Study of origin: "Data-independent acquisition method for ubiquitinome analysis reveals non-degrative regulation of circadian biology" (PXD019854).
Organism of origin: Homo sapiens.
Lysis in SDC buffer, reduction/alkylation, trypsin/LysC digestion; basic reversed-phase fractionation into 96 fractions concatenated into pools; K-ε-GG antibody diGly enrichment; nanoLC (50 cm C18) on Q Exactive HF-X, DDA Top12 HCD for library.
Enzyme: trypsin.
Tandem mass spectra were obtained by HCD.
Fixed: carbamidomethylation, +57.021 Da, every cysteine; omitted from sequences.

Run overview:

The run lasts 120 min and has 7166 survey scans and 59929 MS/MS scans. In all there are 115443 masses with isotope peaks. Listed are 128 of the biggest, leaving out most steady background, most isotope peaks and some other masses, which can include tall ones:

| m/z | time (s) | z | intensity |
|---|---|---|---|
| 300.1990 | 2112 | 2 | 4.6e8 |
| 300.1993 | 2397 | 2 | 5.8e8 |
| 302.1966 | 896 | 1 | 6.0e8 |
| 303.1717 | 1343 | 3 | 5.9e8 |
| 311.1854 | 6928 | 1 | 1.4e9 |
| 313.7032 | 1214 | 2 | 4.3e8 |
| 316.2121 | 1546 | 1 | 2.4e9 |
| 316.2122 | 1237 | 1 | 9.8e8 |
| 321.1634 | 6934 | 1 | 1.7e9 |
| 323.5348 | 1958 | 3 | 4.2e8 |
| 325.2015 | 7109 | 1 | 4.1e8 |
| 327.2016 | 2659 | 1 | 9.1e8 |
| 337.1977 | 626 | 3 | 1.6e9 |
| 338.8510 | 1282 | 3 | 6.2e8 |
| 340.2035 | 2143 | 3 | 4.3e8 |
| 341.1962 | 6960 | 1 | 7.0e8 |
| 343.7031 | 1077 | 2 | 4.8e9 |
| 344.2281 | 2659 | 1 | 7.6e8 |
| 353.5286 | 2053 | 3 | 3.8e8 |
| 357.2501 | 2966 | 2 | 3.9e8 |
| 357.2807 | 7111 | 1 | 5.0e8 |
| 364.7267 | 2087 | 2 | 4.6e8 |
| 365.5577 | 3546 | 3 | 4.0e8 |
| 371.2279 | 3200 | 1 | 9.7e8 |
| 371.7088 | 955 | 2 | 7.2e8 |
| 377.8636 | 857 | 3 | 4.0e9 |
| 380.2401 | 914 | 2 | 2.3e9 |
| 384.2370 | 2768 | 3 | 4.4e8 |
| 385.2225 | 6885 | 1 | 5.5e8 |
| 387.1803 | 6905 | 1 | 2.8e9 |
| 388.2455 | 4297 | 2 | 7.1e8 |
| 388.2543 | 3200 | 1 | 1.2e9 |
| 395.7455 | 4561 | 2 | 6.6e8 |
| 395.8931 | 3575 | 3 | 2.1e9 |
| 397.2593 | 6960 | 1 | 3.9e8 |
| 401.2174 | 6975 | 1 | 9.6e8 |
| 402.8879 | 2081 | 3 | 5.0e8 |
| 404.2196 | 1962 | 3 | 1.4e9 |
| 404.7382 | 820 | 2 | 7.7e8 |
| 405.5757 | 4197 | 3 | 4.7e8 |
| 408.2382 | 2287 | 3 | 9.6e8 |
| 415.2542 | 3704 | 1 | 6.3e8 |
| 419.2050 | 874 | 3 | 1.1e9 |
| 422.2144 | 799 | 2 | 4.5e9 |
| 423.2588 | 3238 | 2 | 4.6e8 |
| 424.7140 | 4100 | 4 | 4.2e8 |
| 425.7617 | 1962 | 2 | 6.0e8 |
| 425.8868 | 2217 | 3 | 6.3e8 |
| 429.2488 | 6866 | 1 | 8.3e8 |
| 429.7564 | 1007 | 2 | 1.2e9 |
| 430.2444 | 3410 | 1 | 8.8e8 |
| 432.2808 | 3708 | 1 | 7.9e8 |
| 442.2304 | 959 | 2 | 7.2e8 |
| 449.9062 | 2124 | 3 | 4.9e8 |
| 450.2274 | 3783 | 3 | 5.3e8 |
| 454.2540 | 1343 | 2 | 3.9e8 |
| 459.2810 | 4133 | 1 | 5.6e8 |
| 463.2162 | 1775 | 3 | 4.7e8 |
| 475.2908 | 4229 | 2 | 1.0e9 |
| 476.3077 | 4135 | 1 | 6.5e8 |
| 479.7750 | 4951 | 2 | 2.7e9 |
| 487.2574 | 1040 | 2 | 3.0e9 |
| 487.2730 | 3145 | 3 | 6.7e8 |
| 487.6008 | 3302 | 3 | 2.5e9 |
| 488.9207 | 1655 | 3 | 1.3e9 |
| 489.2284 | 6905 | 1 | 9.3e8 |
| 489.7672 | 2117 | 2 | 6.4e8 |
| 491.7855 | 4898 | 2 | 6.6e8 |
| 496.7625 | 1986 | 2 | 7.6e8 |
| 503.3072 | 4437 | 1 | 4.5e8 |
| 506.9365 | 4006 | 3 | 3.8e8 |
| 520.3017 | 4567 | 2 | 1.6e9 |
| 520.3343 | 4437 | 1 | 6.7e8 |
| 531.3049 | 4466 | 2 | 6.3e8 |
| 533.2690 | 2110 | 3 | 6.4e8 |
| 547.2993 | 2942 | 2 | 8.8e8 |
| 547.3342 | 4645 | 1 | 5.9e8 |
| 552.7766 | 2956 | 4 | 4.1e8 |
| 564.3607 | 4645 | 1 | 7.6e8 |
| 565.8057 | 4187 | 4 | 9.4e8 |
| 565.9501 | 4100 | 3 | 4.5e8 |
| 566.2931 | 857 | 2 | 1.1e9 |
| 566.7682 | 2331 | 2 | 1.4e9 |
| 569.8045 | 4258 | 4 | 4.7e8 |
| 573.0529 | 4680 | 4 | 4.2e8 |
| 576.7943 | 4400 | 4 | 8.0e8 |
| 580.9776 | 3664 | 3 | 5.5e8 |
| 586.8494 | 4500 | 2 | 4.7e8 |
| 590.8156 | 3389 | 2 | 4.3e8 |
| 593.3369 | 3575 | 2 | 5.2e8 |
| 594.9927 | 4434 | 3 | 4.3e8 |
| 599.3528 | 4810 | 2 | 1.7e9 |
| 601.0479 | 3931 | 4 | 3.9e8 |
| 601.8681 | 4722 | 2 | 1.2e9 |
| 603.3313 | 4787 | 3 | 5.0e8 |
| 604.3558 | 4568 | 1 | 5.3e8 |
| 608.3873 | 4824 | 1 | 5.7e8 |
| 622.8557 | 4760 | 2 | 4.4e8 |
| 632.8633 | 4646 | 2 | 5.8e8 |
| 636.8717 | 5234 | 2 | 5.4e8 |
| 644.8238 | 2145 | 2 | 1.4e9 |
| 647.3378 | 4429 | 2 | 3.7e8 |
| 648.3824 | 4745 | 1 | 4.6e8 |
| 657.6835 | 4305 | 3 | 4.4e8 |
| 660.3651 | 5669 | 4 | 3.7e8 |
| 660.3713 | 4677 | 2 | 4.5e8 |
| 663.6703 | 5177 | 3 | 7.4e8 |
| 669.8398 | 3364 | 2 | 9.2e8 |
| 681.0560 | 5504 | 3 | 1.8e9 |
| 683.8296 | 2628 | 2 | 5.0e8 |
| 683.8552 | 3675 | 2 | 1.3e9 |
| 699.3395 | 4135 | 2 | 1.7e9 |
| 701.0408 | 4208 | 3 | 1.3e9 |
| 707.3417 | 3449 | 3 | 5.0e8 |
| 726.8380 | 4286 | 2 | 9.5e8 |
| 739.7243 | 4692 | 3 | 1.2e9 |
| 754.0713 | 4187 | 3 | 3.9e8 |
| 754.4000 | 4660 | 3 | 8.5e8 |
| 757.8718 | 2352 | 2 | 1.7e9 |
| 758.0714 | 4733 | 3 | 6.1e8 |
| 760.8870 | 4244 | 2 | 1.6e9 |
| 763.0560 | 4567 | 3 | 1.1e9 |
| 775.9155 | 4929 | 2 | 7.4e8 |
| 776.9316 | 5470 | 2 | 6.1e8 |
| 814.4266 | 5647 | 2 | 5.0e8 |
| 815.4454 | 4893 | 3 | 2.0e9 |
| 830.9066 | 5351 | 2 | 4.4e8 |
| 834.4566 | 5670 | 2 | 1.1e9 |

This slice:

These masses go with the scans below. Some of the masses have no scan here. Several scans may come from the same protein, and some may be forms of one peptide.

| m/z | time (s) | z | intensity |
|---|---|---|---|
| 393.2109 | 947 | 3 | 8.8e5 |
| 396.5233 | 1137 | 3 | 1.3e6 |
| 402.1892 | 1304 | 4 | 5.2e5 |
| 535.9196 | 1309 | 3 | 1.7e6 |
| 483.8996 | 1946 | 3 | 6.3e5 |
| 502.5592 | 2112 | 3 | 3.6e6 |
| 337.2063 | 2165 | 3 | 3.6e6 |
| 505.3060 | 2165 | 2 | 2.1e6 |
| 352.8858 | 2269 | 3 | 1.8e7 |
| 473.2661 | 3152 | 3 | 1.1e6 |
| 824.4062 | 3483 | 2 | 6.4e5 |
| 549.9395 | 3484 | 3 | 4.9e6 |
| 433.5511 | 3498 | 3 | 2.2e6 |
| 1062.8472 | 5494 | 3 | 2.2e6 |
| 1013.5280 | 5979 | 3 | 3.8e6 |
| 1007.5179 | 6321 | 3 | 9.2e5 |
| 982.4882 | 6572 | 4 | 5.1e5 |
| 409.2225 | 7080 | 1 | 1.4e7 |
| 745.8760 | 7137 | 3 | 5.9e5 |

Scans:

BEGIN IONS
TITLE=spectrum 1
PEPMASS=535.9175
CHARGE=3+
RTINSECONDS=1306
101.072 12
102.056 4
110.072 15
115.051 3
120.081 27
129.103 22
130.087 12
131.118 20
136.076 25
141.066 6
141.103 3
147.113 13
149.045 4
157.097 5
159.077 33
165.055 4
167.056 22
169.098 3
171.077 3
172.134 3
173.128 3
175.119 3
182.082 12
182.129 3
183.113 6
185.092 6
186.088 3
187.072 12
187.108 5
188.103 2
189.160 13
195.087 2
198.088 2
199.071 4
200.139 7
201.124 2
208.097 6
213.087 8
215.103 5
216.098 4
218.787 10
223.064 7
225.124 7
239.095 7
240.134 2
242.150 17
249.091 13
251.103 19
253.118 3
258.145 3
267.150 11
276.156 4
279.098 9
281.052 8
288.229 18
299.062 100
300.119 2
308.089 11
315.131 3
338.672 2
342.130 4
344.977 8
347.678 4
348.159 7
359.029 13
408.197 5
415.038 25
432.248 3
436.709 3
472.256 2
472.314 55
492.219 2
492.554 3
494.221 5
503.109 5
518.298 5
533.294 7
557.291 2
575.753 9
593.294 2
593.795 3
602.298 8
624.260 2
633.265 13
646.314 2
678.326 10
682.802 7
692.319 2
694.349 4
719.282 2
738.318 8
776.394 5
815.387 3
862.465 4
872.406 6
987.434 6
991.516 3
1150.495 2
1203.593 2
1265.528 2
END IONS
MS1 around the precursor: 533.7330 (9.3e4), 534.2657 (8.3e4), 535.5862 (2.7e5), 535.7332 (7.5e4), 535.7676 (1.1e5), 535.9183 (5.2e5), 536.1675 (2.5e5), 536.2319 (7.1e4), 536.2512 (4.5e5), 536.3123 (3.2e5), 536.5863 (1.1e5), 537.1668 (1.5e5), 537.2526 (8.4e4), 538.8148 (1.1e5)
Peak annotations: 101.07 immonium Q, 102.06 immonium E, 110.07 immonium H, 129.10 y1-H2O, 130.09 y1-NH3, 136.08 immonium Y, 147.11 y1, 225.12 b2-NH3, 242.15 b2, 258.15 y2-H2O, 276.16 y2, 408.20 y5^2+, 436.71 y6^2+, 494.22 y7^2+, 518.30 y3, 575.75 y8^2+, 624.26 y9-H2O^2+, 633.27 y9^2+, 678.33 y4, 682.80 y10^2+, 738.32 y11-NH3^2+, 815.39 y5, 872.41 y6, 987.43 y7, 1150.50 y8, 1265.53 y9
Assignment: IQVDYDGHCK[GG]EK
Posterior probability: 0.99
From: Follistatin-related protein 1 (FSTL1, Q12841)

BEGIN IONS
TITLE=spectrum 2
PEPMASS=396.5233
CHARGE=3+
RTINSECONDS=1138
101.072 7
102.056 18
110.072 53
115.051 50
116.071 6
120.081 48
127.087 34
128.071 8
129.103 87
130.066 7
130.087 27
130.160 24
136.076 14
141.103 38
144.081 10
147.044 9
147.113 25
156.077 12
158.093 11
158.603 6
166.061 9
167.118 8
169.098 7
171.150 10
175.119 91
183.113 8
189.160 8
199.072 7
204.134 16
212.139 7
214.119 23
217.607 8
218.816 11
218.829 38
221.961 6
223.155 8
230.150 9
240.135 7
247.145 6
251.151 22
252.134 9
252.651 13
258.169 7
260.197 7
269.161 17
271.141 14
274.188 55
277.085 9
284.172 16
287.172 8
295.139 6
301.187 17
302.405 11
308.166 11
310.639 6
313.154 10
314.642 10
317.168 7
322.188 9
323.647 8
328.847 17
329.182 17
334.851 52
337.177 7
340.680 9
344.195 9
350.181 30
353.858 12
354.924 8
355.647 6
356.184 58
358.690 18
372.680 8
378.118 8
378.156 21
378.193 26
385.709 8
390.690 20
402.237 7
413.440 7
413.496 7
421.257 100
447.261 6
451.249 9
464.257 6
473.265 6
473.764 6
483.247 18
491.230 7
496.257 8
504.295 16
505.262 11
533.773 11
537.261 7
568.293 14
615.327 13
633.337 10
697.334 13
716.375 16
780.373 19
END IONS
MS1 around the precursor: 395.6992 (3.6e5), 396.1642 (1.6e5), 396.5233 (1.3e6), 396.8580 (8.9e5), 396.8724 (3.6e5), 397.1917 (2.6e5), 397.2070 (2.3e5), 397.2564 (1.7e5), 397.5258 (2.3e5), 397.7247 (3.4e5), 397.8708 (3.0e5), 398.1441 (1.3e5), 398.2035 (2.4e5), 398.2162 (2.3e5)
Peak annotations: 102.06 immonium E, 120.08 immonium F, 158.09 y1-NH3, 175.12 y1, 274.19 y2, 310.64 b4^2+, 344.20 b2, 421.26 y3, 491.23 b3, 504.30 y4-CH4SO, 568.29 y4, 633.34 y5-CH4SO, 697.33 y5, 780.37 y6-CH4SO
Assignment: TK[GG]M[Oxidation]EM[Oxidation]FVR
Posterior probability: 0.99
From: Transmembrane protein with metallophosphoesterase domain (TMPPE, Q6ZT21)

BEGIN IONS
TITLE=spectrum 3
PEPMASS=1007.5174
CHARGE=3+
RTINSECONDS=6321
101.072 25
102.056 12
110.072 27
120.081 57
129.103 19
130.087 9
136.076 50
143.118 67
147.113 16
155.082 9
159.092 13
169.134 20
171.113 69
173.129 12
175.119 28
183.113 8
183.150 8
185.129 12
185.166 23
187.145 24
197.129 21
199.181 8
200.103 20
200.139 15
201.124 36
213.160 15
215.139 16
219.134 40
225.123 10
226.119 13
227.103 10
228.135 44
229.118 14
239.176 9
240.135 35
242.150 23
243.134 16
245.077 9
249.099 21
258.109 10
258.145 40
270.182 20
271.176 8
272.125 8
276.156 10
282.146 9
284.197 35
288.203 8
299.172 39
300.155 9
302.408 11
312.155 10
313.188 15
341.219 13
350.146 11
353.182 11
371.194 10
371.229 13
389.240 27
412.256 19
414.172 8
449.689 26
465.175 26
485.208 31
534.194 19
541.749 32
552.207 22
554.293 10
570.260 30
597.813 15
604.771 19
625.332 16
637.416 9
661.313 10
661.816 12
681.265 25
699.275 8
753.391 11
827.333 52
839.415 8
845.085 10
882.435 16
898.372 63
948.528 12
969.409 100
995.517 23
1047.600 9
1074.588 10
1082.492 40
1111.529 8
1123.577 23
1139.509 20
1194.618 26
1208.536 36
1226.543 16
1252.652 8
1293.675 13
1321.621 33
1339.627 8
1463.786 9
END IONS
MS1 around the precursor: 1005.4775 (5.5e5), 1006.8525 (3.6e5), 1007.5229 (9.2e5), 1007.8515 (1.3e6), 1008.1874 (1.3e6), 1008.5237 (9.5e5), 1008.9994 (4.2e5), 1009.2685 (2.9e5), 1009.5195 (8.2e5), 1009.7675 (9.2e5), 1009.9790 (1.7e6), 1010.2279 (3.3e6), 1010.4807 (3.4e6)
Peak annotations: 101.07 immonium Q, 102.06 immonium E, 110.07 immonium H, 120.08 immonium F, 143.12 LG-CO internal, 169.13 PV-CO internal, 171.11 LG internal, 185.13 AL internal, 185.17 VL-CO internal, 197.13 PV internal, 200.10 QA internal, 201.12 y2-H2O, 213.16 VL internal, 215.14 EL-CO internal, 219.13 y2, 225.12 EL-H2O internal, 242.15 LQ internal, 243.13 EL internal, 249.10 b2, 258.11 QE internal, 258.15 y3-H2O, 270.18 VLG internal, 276.16 y3, 284.20 AVL internal, 299.17 QAV internal, 312.16 PVD internal, 313.19 LQA internal, 341.22 AVLG internal, 350.15 b3, 353.18 QEL-H2O internal, 371.19 QEL internal, 371.23 y4-H2O, 389.24 y4, 412.26 LQAV internal, 414.17 b7^2+, 449.69 b8^2+, 465.18 b4, 485.21 b9^2+, 534.19 b5-H2O, 541.75 b10^2+, 552.21 b5, 554.29 PVDK[GG] internal, 570.26 b11^2+, 604.77 b12-H2O^2+, 625.33 PVDK[GG]A internal, 661.31 b13-H2O^2+, 661.82 b13-H2O^2+ M+1, 681.27 b6-H2O, 699.28 b6, 753.39 PVDK[GG]AQ internal, 827.33 b7, 898.37 b8, 969.41 b9, 1082.49 b10, 1139.51 b11, 1208.54 b12-H2O, 1226.54 b12, 1321.62 b13-H2O, 1339.63 b13
Assignment: [Gln->pyro-Glu]-QHTDSFQAALGSLPVDK[GG]AQELQAVLGLS
Posterior probability: 0.99
From: Importin-4 (IPO4, Q8TEX9)

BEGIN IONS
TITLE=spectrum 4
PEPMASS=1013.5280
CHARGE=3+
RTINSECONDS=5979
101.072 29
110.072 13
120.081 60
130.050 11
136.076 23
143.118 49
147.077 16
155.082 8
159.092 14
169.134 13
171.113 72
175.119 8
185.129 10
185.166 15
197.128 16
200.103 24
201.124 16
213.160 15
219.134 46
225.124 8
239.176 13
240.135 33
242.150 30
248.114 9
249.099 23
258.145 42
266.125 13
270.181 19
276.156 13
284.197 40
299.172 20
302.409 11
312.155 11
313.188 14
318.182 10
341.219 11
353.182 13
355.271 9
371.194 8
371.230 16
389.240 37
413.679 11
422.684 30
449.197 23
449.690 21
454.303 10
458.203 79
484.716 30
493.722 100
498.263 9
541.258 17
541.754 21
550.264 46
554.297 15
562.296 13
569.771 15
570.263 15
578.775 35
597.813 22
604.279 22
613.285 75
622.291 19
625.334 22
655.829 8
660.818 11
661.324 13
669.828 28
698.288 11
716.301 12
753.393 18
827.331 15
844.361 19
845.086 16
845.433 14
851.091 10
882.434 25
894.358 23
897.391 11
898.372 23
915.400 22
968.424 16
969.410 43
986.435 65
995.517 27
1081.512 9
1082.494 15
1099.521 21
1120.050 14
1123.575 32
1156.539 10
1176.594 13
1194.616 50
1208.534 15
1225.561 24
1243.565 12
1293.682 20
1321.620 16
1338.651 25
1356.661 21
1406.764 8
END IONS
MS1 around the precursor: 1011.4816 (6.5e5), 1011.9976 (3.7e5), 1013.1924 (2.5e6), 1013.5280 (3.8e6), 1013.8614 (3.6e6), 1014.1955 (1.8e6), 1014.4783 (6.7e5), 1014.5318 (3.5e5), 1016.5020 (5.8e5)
Peak annotations: 101.07 a1, 110.07 immonium H, 120.08 immonium F, 143.12 LG-CO internal, 169.13 PV-CO internal, 171.11 LG internal, 185.13 AL internal, 185.17 VL-CO internal, 197.13 PV internal, 200.10 QA internal, 201.12 y2-H2O, 213.16 VL internal, 219.13 y2, 242.15 LQ internal, 248.11 b2-H2O, 249.10 b2-NH3, 258.15 y3-H2O, 266.13 b2, 270.18 VLG internal, 276.16 y3, 284.20 AVL internal, 299.17 QAV internal, 312.16 PVD internal, 313.19 LQA internal, 341.22 AVLG internal, 353.18 QEL-H2O internal, 371.19 QEL internal, 371.23 y4-H2O, 389.24 y4, 413.68 b7-H2O^2+, 422.68 b7^2+, 449.20 b8-H2O^2+, 449.69 b8-NH3^2+, 458.20 b8^2+, 484.72 b9-H2O^2+, 493.72 b9^2+, 541.26 b10-H2O^2+, 541.75 b10-NH3^2+, 550.26 b10^2+, 554.30 PVDK[GG] internal, 569.77 b11-H2O^2+, 570.26 b11-NH3^2+, 578.78 b11^2+, 613.29 b12-H2O^2+, 622.29 b12^2+, 625.33 PVDK[GG]A internal, 669.83 b13-H2O^2+, 698.29 b6-H2O, 716.30 b6, 753.39 PVDK[GG]AQ internal, 827.33 b7-NH3, 844.36 b7, 897.39 b8-H2O, 898.37 b8-NH3, 915.40 b8, 968.42 b9-H2O, 969.41 b9-NH3, 986.44 b9, 1081.51 b10-H2O, 1082.49 b10-NH3, 1099.52 b10, 1156.54 b11, 1225.56 b12-H2O, 1243.57 b12, 1338.65 b13-H2O, 1356.66 b13
Assignment: QHTDSFQAALGSLPVDK[GG]AQELQAVLGLS picked at isotope +1
Posterior probability: 0.85
From: Importin-4 (IPO4, Q8TEX9)

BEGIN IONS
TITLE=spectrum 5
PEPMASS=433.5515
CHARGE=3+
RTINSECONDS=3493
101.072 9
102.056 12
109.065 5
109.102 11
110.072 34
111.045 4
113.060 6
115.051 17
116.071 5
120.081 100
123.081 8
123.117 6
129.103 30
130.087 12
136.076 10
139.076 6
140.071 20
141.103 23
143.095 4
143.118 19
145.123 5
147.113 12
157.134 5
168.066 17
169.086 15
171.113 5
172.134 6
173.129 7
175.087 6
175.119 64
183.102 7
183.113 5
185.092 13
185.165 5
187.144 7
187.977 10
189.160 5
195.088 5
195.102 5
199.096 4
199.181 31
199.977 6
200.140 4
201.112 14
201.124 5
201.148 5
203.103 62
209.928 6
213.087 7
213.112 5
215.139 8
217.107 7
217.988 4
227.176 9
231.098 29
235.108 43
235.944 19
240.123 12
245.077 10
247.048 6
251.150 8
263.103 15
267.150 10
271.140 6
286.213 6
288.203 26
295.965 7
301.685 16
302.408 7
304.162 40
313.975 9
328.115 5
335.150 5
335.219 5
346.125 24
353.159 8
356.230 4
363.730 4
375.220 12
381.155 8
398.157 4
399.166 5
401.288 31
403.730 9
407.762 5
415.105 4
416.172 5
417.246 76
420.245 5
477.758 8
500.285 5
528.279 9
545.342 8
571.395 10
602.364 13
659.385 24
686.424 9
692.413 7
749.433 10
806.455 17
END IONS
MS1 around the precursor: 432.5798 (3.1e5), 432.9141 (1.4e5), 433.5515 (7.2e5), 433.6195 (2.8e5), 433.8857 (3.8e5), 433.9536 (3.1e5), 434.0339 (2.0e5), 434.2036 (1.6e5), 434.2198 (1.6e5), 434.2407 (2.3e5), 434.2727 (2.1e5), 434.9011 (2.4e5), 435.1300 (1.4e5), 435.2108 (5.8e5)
Peak annotations: 102.06 immonium E, 120.08 immonium F, 175.12 y1, 203.10 a2, 213.09 b2-H2O, 231.10 b2, 304.16 y2, 328.12 b3-H2O, 346.13 b3, 403.73 y5^2+, 417.25 y3, 659.39 y4, 806.46 y5
Assignment: TEDFFK[GG]LER
Posterior probability: 0.99
From: Glutamate carboxypeptidase 2 (FOLH1, Q04609) (or a close relative)

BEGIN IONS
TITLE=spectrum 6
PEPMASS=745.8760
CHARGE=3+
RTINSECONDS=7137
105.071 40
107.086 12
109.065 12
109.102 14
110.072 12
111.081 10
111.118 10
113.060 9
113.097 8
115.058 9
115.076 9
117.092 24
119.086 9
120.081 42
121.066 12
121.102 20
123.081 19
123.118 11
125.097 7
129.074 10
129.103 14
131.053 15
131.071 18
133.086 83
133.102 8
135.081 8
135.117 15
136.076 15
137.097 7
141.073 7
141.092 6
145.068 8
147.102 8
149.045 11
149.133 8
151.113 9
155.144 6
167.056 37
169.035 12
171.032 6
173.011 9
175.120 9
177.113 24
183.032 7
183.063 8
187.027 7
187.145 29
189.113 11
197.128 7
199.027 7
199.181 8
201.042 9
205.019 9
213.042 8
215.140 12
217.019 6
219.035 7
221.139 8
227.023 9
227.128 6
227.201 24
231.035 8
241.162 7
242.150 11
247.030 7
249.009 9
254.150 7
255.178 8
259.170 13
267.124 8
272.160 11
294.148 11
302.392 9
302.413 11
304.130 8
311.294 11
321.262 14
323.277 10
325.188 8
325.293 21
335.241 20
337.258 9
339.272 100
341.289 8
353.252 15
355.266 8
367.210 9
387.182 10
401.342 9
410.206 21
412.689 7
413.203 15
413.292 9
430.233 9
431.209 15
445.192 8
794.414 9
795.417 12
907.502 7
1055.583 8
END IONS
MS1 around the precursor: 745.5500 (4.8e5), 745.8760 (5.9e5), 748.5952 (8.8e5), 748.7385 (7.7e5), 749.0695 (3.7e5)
Peak annotations: no ion series assigned
Assignment: no confident match

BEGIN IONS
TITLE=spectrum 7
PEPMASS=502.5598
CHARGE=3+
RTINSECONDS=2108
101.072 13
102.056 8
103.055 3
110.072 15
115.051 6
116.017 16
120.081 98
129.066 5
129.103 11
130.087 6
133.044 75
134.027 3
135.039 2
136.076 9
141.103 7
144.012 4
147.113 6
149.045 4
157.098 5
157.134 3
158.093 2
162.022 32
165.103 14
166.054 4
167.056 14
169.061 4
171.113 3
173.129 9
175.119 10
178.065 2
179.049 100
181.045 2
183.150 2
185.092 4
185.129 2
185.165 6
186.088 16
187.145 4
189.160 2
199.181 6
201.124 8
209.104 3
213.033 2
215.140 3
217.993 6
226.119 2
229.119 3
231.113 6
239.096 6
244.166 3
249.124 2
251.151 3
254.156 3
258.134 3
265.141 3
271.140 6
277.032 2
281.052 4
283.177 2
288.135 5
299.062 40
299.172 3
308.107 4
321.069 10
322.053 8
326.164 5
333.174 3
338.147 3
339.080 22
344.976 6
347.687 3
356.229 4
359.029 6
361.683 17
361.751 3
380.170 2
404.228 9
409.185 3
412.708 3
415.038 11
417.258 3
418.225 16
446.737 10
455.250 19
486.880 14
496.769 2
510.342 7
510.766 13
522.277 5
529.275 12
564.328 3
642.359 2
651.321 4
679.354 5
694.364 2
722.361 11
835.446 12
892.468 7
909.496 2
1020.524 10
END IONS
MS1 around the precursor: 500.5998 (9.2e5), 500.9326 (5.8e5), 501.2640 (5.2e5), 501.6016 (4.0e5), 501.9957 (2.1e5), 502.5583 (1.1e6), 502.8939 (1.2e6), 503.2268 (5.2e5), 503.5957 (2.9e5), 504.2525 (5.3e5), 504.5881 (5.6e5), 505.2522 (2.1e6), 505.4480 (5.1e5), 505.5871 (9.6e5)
Peak annotations: 101.07 immonium Q, 102.06 immonium E, 110.07 immonium H, 120.08 immonium F, 133.04 immonium C(cam), 179.05 y1, 299.17 LGQ internal, 321.07 y2-H2O, 326.16 b5^2+, 338.15 AHE internal, 339.08 y2, 361.68 b6^2+, 409.19 AAHE internal, 418.23 b7^2+, 446.74 b8^2+, 510.77 b9^2+, 522.28 b4, 651.32 b5, 694.36 a6, 722.36 b6, 835.45 b7, 892.47 b8, 1020.52 b9
Assignment: K[GG]AAHEALGQFCC
Posterior probability: 0.99
From: Importin-4 (IPO4, Q8TEX9)

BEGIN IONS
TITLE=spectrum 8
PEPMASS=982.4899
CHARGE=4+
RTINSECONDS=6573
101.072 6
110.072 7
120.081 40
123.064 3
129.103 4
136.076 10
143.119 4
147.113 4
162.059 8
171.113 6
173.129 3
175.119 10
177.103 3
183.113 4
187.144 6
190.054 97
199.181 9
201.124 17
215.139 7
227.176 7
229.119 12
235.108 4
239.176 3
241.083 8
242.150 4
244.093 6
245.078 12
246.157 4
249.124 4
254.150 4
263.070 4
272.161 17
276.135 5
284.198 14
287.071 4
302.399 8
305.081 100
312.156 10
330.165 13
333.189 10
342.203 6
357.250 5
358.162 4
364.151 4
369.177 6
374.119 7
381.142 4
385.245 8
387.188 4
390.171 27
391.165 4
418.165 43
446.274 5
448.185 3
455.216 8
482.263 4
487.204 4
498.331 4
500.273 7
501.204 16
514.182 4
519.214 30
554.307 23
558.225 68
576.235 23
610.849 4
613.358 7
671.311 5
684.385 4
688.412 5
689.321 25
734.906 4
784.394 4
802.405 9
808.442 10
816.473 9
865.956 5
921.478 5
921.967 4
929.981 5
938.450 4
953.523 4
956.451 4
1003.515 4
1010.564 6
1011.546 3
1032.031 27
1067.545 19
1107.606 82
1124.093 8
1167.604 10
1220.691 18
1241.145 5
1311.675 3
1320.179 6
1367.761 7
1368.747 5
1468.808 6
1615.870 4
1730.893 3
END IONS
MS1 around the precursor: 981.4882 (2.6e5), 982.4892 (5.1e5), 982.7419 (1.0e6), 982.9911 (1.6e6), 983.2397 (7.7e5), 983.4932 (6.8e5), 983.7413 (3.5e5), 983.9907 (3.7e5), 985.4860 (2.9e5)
Peak annotations: 101.07 immonium Q, 110.07 immonium H, 120.08 immonium F, 143.12 GL-CO internal, 162.06 a1, 171.11 GL internal, 173.13 SL-CO internal, 175.12 y1, 183.11 SL-H2O internal, 187.14 LT-CO internal, 190.05 b1, 199.18 LL-CO internal, 201.12 SL internal, 215.14 LT internal, 227.18 LL internal, 229.12 DL internal, 235.11 FS internal, 241.08 b2-CH4SO, 242.15 LAG internal, 244.09 QD internal, 245.08 DE internal, 246.16 y2, 249.12 TF internal, 254.15 LTG-H2O internal, 272.16 LTG internal, 276.14 FQ internal, 284.20 GLL internal, 287.07 b2-H2O, 305.08 b2, 312.16 DLT-H2O internal, 330.17 DLT internal, 333.19 y3, 342.20 LLD internal, 358.16 LDE internal, 364.15 DFT internal, 374.12 DEE internal, 385.25 LTGL internal, 387.19 DLTG internal, 390.17 a3, 391.17 FQD internal, 418.17 b3, 446.27 y4, 448.19 GFQD internal, 455.22 b4-CH4SO, 487.20 LDEE internal, 501.20 b4-H2O, 519.21 b4, 554.31 y9^2+, 558.23 b5-H2O, 576.24 b5, 610.85 y10^2+, 671.31 b6-H2O, 684.39 y11^2+, 688.41 y5, 689.32 b6, 734.91 y12^2+, 784.39 b7-H2O, 802.41 b7, 808.44 y13^2+, 816.47 y6, 865.96 y14^2+, 921.48 y15-NH3^2+, 929.98 y15^2+, 953.52 y7, 1003.52 y16^2+, 1032.03 y17^2+, 1067.55 y18^2+, 1107.61 y9, 1124.09 y19^2+, 1167.60 y20^2+, 1220.69 y10, 1241.15 y21^2+, 1311.68 y23-NH3^2+, 1320.18 y23^2+, 1367.76 y11, 1468.81 y12, 1615.87 y13, 1730.89 y14
Assignment: [Acetyl]-M[Oxidation]DLTGLLLDEEGTFSLAGFQDFTFLPGHQK[GG]LSAR
Posterior probability: 0.99
From: Protein CNPPD1 (CNPPD1, Q9BV87)

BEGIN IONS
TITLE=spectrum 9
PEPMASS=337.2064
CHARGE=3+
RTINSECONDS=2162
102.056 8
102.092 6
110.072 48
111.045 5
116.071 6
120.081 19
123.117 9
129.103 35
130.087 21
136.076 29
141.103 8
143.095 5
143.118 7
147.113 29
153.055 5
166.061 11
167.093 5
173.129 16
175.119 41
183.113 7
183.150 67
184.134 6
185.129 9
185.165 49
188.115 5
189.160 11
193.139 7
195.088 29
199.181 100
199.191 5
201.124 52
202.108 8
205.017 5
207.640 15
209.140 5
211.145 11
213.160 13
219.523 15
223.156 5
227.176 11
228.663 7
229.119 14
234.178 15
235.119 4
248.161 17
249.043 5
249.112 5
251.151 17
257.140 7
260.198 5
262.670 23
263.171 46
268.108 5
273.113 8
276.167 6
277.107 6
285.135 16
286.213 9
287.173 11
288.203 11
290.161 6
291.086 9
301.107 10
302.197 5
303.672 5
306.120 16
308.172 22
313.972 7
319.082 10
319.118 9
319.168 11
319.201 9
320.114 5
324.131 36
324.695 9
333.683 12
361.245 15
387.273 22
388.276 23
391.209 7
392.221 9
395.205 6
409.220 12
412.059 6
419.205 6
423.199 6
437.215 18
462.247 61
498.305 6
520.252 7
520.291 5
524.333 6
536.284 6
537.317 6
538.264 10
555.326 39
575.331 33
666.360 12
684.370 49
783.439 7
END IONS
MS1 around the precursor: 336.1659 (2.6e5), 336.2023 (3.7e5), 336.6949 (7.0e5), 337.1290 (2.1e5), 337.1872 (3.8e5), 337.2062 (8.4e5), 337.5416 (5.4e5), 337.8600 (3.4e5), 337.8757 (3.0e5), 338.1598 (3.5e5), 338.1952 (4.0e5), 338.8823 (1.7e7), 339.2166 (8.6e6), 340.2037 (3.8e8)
Peak annotations: 102.06 immonium E, 110.07 immonium H, 116.07 y2-NH3^2+, 129.10 y1-H2O, 130.09 y1-NH3, 147.11 y1, 199.18 a2, 227.18 b2, 248.16 y2, 306.12 EGH-H2O internal, 308.17 GHL internal, 324.13 EGH internal, 333.68 y6-H2O^2+, 361.25 y3, 392.22 y7^2+, 409.22 GHLT internal, 423.20 VEGH internal, 437.22 EGHL internal, 498.31 y4, 537.32 y5-H2O, 555.33 y5, 666.36 y6-H2O, 684.37 y6, 783.44 y7
Assignment: LIVEGHLTK
Posterior probability: 0.99
From: Sarcolemmal membrane-associated protein (SLMAP, Q14BN4)

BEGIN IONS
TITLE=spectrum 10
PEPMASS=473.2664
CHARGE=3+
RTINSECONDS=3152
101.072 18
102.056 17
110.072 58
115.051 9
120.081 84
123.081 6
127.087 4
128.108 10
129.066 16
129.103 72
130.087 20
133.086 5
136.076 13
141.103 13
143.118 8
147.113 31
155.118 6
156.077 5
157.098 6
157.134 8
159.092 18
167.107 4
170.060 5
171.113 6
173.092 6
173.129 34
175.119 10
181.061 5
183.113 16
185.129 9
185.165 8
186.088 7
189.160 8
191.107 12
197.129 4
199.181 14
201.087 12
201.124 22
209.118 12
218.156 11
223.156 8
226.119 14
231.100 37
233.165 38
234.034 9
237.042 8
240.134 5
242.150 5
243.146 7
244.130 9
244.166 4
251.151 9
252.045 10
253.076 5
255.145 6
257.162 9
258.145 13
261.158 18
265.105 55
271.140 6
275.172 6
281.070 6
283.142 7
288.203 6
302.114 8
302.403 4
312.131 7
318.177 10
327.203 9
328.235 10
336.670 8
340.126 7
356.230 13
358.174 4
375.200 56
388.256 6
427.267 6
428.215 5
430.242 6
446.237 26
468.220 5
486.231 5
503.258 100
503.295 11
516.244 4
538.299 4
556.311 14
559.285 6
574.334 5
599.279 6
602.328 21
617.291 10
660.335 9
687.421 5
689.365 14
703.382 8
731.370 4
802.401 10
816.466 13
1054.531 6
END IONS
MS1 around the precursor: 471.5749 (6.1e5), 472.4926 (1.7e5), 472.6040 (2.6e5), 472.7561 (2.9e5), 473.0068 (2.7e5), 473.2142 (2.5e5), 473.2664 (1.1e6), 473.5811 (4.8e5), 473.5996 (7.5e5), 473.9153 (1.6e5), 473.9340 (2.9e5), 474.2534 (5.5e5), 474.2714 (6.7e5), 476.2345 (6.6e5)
Peak annotations: 102.06 immonium E, 120.08 immonium F, 129.10 y1-H2O, 130.09 y1-NH3, 147.11 y1, 186.09 GAG internal, 233.17 a2, 243.15 y2-H2O, 244.13 y2-NH3, 261.16 b2, 318.18 y3, 358.17 y4-NH3, 375.20 y4, 427.27 K[GG]IA internal, 446.24 y5, 486.23 y6-NH3, 503.26 y6, 503.30 b3, 556.31 K[GG]IAE internal, 602.33 y7, 687.42 b5, 731.37 y8, 802.40 y9, 816.47 b6
Assignment: FLK[GG]IAEVGAGGNK
Posterior probability: 0.99
From: Transcriptional activator protein Pur-alpha (PURA, Q00577)

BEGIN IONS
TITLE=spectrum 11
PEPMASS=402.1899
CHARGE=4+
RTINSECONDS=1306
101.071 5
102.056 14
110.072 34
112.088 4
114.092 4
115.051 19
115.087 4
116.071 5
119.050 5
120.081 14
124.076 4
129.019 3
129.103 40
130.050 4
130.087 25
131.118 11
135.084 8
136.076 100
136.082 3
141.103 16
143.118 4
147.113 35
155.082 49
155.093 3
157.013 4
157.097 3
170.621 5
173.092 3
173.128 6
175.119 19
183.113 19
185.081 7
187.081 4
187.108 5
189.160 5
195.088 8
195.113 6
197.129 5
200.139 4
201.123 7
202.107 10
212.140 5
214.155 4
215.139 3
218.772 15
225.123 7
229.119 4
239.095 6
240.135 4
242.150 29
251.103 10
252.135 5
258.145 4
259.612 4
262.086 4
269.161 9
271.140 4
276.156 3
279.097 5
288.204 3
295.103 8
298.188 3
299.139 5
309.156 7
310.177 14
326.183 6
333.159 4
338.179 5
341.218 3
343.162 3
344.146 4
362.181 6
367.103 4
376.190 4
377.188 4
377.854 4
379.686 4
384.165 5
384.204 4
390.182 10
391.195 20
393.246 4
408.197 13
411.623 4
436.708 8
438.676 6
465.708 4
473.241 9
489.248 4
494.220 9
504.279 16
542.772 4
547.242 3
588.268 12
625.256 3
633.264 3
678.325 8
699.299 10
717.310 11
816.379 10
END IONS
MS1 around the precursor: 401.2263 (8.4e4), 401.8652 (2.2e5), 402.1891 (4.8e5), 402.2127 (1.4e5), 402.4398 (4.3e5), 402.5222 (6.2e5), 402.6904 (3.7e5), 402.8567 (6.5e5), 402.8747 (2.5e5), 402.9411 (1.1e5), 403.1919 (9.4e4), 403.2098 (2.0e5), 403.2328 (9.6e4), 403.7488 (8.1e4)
Same neutral mass as scan 1, in a different charge state and at about the same time. Recurring here: that scan's b2, y1, y2, y4, y5^2+, y6^2+, y7^2+ and y9^2+.
Peak annotations: 101.07 immonium Q, 102.06 immonium E, 110.07 immonium H, 129.10 y1-H2O, 130.09 y1-NH3, 136.08 immonium Y, 147.11 y1, 214.16 a2, 225.12 b2-NH3, 242.15 b2, 258.15 y2-H2O, 276.16 y2, 341.22 b3, 343.16 QVD internal, 408.20 y5^2+, 436.71 y6^2+, 494.22 y7^2+, 633.26 y9^2+, 678.33 y4, 717.31 b6-NH3
Assignment: IQVDYDGHCK[GG]EK
Posterior probability: 0.99
From: Follistatin-related protein 1 (FSTL1, Q12841)

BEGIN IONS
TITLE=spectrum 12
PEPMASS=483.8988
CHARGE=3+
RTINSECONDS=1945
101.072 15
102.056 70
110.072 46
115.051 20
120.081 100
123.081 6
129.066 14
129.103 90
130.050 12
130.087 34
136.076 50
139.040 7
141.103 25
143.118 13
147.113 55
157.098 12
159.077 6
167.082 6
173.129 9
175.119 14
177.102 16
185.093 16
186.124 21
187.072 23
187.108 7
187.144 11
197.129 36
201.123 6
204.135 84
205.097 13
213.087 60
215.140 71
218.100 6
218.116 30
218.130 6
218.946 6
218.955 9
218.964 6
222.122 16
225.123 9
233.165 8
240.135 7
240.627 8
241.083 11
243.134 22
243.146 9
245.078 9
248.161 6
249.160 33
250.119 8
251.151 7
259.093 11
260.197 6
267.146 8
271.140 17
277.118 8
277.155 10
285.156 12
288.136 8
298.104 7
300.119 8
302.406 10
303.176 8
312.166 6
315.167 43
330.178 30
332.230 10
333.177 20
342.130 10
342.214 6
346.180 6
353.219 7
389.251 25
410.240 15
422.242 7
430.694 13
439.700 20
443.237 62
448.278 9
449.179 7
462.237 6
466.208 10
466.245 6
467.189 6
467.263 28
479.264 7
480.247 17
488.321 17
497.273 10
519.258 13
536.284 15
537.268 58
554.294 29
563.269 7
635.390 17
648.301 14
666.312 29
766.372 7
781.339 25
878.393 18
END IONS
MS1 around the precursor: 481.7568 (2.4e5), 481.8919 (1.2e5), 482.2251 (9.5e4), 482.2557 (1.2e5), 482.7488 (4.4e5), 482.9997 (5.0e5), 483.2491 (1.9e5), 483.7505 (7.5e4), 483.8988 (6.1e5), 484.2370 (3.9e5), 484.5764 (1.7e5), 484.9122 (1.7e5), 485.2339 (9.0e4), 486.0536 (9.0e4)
Peak annotations: 102.06 a1, 120.08 immonium F, 129.10 y1-H2O, 130.09 y1-NH3, 147.11 y1, 157.10 SP-CO internal, 159.08 EG-CO internal, 167.08 SP-H2O internal, 177.10 GF-CO internal, 185.09 SP internal, 186.12 y2-H2O, 187.07 EG internal, 187.11 y2-NH3, 204.14 y2, 205.10 GF internal, 213.09 PD internal, 215.14 a2, 225.12 b2-H2O, 240.63 y4^2+, 243.13 b2, 245.08 DE internal, 277.12 FE internal, 300.12 SPD internal, 312.17 K[GG]S-H2O internal, 315.17 y3-H2O, 330.18 K[GG]S internal, 333.18 y3, 342.13 PDE internal, 430.69 y8-H2O^2+, 439.70 y8^2+, 462.24 y4-H2O, 467.26 b3-H2O, 480.25 y4, 519.26 y5-H2O, 537.27 y5, 554.29 b4-H2O, 648.30 y6-H2O, 666.31 y6, 766.37 b6-H2O, 781.34 y7, 878.39 y8
Assignment: ELK[GG]SPDEGFEGK
Posterior probability: 0.99
From: Glutamate carboxypeptidase 2 (FOLH1, Q04609) (or a close relative)

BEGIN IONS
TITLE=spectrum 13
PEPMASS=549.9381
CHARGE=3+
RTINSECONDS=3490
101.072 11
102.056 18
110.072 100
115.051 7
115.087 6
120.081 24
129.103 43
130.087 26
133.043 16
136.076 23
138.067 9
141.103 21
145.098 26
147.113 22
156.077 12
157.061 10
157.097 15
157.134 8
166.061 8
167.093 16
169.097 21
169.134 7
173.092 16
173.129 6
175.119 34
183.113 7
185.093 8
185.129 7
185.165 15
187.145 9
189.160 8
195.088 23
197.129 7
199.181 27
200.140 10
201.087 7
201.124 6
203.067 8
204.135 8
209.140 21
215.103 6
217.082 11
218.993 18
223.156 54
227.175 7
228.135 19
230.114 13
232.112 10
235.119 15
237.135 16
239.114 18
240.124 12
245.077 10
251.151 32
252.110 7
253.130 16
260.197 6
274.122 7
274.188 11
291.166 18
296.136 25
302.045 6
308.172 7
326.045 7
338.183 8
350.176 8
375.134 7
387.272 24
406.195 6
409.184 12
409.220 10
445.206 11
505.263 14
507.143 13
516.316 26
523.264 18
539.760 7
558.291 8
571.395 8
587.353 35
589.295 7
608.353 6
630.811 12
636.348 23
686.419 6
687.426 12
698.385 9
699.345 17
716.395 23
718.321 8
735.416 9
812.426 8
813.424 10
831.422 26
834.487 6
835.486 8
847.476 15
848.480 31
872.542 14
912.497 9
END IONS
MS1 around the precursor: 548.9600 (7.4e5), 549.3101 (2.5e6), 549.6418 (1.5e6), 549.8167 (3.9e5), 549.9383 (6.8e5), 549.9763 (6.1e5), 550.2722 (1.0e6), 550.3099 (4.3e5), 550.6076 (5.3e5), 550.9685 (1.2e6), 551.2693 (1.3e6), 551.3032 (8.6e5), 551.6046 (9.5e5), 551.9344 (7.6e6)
Peak annotations: 102.06 immonium E, 133.04 immonium C(cam), 175.12 y1, 203.07 b2, 274.19 y2, 387.27 y3, 445.21 b3, 516.32 y4, 558.29 b4, 587.35 y5, 698.39 y6-H2O, 716.40 y6, 718.32 b5, 831.42 y7
Assignment: SDK[GG]LCVDEAELVR
Posterior probability: 0.99
From: BTB/POZ domain-containing protein 19 (BTBD19, C9JJ37)

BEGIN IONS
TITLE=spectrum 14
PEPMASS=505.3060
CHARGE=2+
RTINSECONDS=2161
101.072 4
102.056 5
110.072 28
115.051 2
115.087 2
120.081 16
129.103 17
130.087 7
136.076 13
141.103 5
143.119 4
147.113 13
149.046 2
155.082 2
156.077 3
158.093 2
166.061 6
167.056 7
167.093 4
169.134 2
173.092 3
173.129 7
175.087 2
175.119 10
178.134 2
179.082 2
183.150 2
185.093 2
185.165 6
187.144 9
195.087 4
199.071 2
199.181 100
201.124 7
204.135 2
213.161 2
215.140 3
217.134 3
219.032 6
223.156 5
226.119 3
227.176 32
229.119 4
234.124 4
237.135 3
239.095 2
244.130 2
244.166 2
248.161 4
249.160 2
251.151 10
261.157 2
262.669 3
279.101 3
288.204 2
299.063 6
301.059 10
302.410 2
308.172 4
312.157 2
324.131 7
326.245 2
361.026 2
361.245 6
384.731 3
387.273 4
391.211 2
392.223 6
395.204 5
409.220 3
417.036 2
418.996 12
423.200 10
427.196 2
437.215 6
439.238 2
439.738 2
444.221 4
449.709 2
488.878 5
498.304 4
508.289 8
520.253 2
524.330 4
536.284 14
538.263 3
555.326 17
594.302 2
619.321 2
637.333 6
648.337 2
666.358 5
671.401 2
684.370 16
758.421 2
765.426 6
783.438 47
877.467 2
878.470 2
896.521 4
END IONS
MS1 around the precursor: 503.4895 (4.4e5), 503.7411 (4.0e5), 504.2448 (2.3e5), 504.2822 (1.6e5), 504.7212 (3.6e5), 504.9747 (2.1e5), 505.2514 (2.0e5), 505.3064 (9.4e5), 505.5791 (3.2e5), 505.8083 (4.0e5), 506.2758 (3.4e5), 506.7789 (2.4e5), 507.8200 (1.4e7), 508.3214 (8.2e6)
The same neutral mass as scan 9, in a different charge state and at about the same time. The peaks in common include that scan's y1, y2, y3, y4, y5, y6, y7 and y7^2+.
Peak annotations: 102.06 immonium E, 110.07 immonium H, 129.10 y1-H2O, 130.09 y1-NH3, 147.11 y1, 167.09 GH-CO internal, 185.17 IV-CO internal, 187.14 LT-CO internal, 195.09 GH internal, 199.18 a2, 201.12 VE-CO internal, 213.16 IV internal, 215.14 LT internal, 223.16 HL-CO internal, 227.18 b2, 229.12 VE internal, 248.16 y2, 251.15 HL internal, 308.17 GHL internal, 324.13 EGH internal, 326.25 b3, 361.25 y3, 392.22 y7^2+, 409.22 GHLT internal, 423.20 VEGH internal, 437.22 EGHL internal, 498.30 y4, 555.33 y5, 666.36 y6-H2O, 684.37 y6, 765.43 y7-H2O, 783.44 y7, 896.52 y8
Assignment: LIVEGHLTK
Posterior probability: 0.99
From: Sarcolemmal membrane-associated protein (SLMAP, Q14BN4)

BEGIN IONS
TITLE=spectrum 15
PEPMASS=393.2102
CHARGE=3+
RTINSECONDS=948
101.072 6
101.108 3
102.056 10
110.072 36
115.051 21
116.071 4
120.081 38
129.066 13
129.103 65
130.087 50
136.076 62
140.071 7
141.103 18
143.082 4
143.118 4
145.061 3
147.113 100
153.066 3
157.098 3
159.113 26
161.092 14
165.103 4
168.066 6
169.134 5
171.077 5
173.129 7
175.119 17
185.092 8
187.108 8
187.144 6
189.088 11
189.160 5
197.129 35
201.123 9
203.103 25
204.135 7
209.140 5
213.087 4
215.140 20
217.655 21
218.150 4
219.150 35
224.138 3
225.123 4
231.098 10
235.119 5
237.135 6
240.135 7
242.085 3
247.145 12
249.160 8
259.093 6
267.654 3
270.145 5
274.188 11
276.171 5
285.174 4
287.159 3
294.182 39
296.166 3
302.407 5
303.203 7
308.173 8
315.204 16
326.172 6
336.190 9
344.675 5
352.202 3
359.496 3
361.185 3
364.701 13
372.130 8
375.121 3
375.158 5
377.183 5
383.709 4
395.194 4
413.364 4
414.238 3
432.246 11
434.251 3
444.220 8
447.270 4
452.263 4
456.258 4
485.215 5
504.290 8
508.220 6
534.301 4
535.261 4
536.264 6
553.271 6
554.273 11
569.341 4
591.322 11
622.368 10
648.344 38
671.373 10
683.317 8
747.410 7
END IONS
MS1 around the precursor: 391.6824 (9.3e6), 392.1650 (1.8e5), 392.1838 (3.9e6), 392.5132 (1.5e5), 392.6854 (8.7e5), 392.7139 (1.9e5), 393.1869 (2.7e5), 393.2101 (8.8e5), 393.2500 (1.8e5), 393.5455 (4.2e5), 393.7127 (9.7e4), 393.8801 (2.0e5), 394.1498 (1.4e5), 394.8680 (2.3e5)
Peak annotations: 102.06 a1, 175.12 y1, 215.14 a2, 225.12 b2-H2O, 287.16 y4-H2O^2+, 296.17 y4^2+, 326.17 b3-H2O, 504.29 y3, 591.32 y4, 648.34 y5, 747.41 y6
Assignment: EITSVGSSK[GG]R
Posterior probability: 0.60
From: Translation initiation factor eIF2B subunit delta (EIF2B4, Q9UI10), if the peptide is right

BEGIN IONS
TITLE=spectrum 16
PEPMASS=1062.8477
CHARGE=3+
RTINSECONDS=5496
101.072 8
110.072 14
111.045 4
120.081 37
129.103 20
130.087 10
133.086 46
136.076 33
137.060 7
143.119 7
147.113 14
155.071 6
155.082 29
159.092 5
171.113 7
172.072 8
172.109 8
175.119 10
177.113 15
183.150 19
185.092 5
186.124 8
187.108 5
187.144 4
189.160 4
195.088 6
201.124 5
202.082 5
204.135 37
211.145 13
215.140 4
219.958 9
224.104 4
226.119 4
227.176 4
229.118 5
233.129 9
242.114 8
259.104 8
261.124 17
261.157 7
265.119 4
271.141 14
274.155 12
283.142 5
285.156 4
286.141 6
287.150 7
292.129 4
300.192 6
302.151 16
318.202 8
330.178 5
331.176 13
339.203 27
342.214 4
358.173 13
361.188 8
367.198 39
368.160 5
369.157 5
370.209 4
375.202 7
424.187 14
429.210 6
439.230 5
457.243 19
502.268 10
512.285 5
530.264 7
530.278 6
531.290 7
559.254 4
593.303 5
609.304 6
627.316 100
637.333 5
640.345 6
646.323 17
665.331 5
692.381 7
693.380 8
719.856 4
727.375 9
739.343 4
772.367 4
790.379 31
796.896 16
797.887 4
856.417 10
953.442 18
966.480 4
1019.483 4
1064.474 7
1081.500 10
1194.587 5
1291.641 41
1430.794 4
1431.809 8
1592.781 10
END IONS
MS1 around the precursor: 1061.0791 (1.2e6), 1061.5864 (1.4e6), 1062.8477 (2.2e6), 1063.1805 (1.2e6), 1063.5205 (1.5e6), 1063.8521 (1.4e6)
Peak annotations: 101.07 immonium Q, 120.08 immonium F, 129.10 y1-H2O, 130.09 y1-NH3, 136.08 immonium Y, 143.12 GL-CO internal, 147.11 y1, 155.08 PG internal, 171.11 GL internal, 172.07 GN internal, 183.15 PL-CO internal, 185.09 SP internal, 186.12 y2-H2O, 187.11 y2-NH3, 201.12 VE-CO internal, 202.08 NS internal, 204.14 y2, 211.15 PL internal, 224.10 SPG-H2O internal, 229.12 VE internal, 233.13 YP-CO internal, 242.11 SPG internal, 259.10 GNS internal, 261.12 YP internal, 271.14 VGN internal, 285.16 LGN internal, 292.13 QY internal, 302.15 PGF internal, 330.18 a2, 339.20 PLQ internal, 342.21 K[GG]V internal, 358.17 b2, 367.20 y3, 368.16 YFG internal, 370.21 VGNV internal, 375.20 FGLG internal, 424.19 YYP internal, 439.23 b3-H2O, 457.24 b3, 502.27 PLQY internal, 512.29 PGFPL internal, 530.26 y4, 627.32 y5, 640.35 PGFPLQ internal, 646.32 y10^2+, 665.33 PLQYY internal, 719.86 y11^2+, 727.38 b6, 790.38 y6, 796.90 y13^2+, 797.89 b14^2+, 856.42 b7, 953.44 y7, 1019.48 b8, 1064.47 y8-NH3, 1081.50 y8, 1194.59 y9, 1291.64 y10, 1592.78 y13
Assignment: DK[GG]VGNVEYFGLGNSPGFPLQYYPYYGK
Posterior probability: 0.99
From: Sodium/potassium-transporting ATPase subunit beta-1 (ATP1B1, P05026)

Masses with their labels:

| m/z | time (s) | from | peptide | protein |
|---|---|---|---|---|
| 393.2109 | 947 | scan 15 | EITSVGSSK[GG]R (uncertain) | EIF2B4, if the peptide is right |
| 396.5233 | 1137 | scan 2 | TK[GG]M[Oxidation]EM[Oxidation]FVR | TMPPE |
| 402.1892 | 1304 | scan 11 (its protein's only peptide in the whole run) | IQVDYDGHCK[GG]EK | FSTL1 (rests on one peptide) |
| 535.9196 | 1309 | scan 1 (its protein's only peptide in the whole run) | IQVDYDGHCK[GG]EK | FSTL1 (rests on one peptide) |
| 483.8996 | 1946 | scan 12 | ELK[GG]SPDEGFEGK | FOLH1 (or a close relative) |
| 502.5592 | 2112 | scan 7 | K[GG]AAHEALGQFCC | IPO4 |
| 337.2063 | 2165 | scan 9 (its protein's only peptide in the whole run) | LIVEGHLTK | SLMAP (rests on one peptide) |
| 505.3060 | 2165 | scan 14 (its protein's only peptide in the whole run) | LIVEGHLTK | SLMAP (rests on one peptide) |
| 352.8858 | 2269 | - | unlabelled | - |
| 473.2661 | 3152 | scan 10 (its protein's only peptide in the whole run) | FLK[GG]IAEVGAGGNK | PURA (rests on one peptide) |
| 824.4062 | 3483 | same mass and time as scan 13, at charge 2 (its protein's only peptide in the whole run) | SDK[GG]LCVDEAELVR | BTBD19 (rests on one peptide) |
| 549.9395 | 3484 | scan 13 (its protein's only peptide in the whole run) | SDK[GG]LCVDEAELVR | BTBD19 (rests on one peptide) |
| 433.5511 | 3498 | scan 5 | TEDFFK[GG]LER | FOLH1 (or a close relative) |
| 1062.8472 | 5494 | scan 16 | DK[GG]VGNVEYFGLGNSPGFPLQYYPYYGK | ATP1B1 |
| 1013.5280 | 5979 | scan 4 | QHTDSFQAALGSLPVDK[GG]AQELQAVLGLS picked at isotope +1 | IPO4 |
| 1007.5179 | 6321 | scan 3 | [Gln->pyro-Glu]-QHTDSFQAALGSLPVDK[GG]AQELQAVLGLS | IPO4 |
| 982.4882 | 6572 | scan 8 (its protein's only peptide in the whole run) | [Acetyl]-M[Oxidation]DLTGLLLDEEGTFSLAGFQDFTFLPGHQK[GG]LSAR | CNPPD1 (rests on one peptide) |
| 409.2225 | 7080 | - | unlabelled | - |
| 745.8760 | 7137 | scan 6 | unlabelled | - |

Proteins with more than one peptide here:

- Scans 3, 4 and 7: 2 peptides of Importin-4 (IPO4, Q8TEX9). These scans cover residues 715-726 and 1054-1081 of its 1081 residues.
- Scans 5 and 12: 2 peptides of Glutamate carboxypeptidase 2 (FOLH1, Q04609). These scans cover residues 182-190 and 480-491 of its 750 residues. Each could also come from a close relative.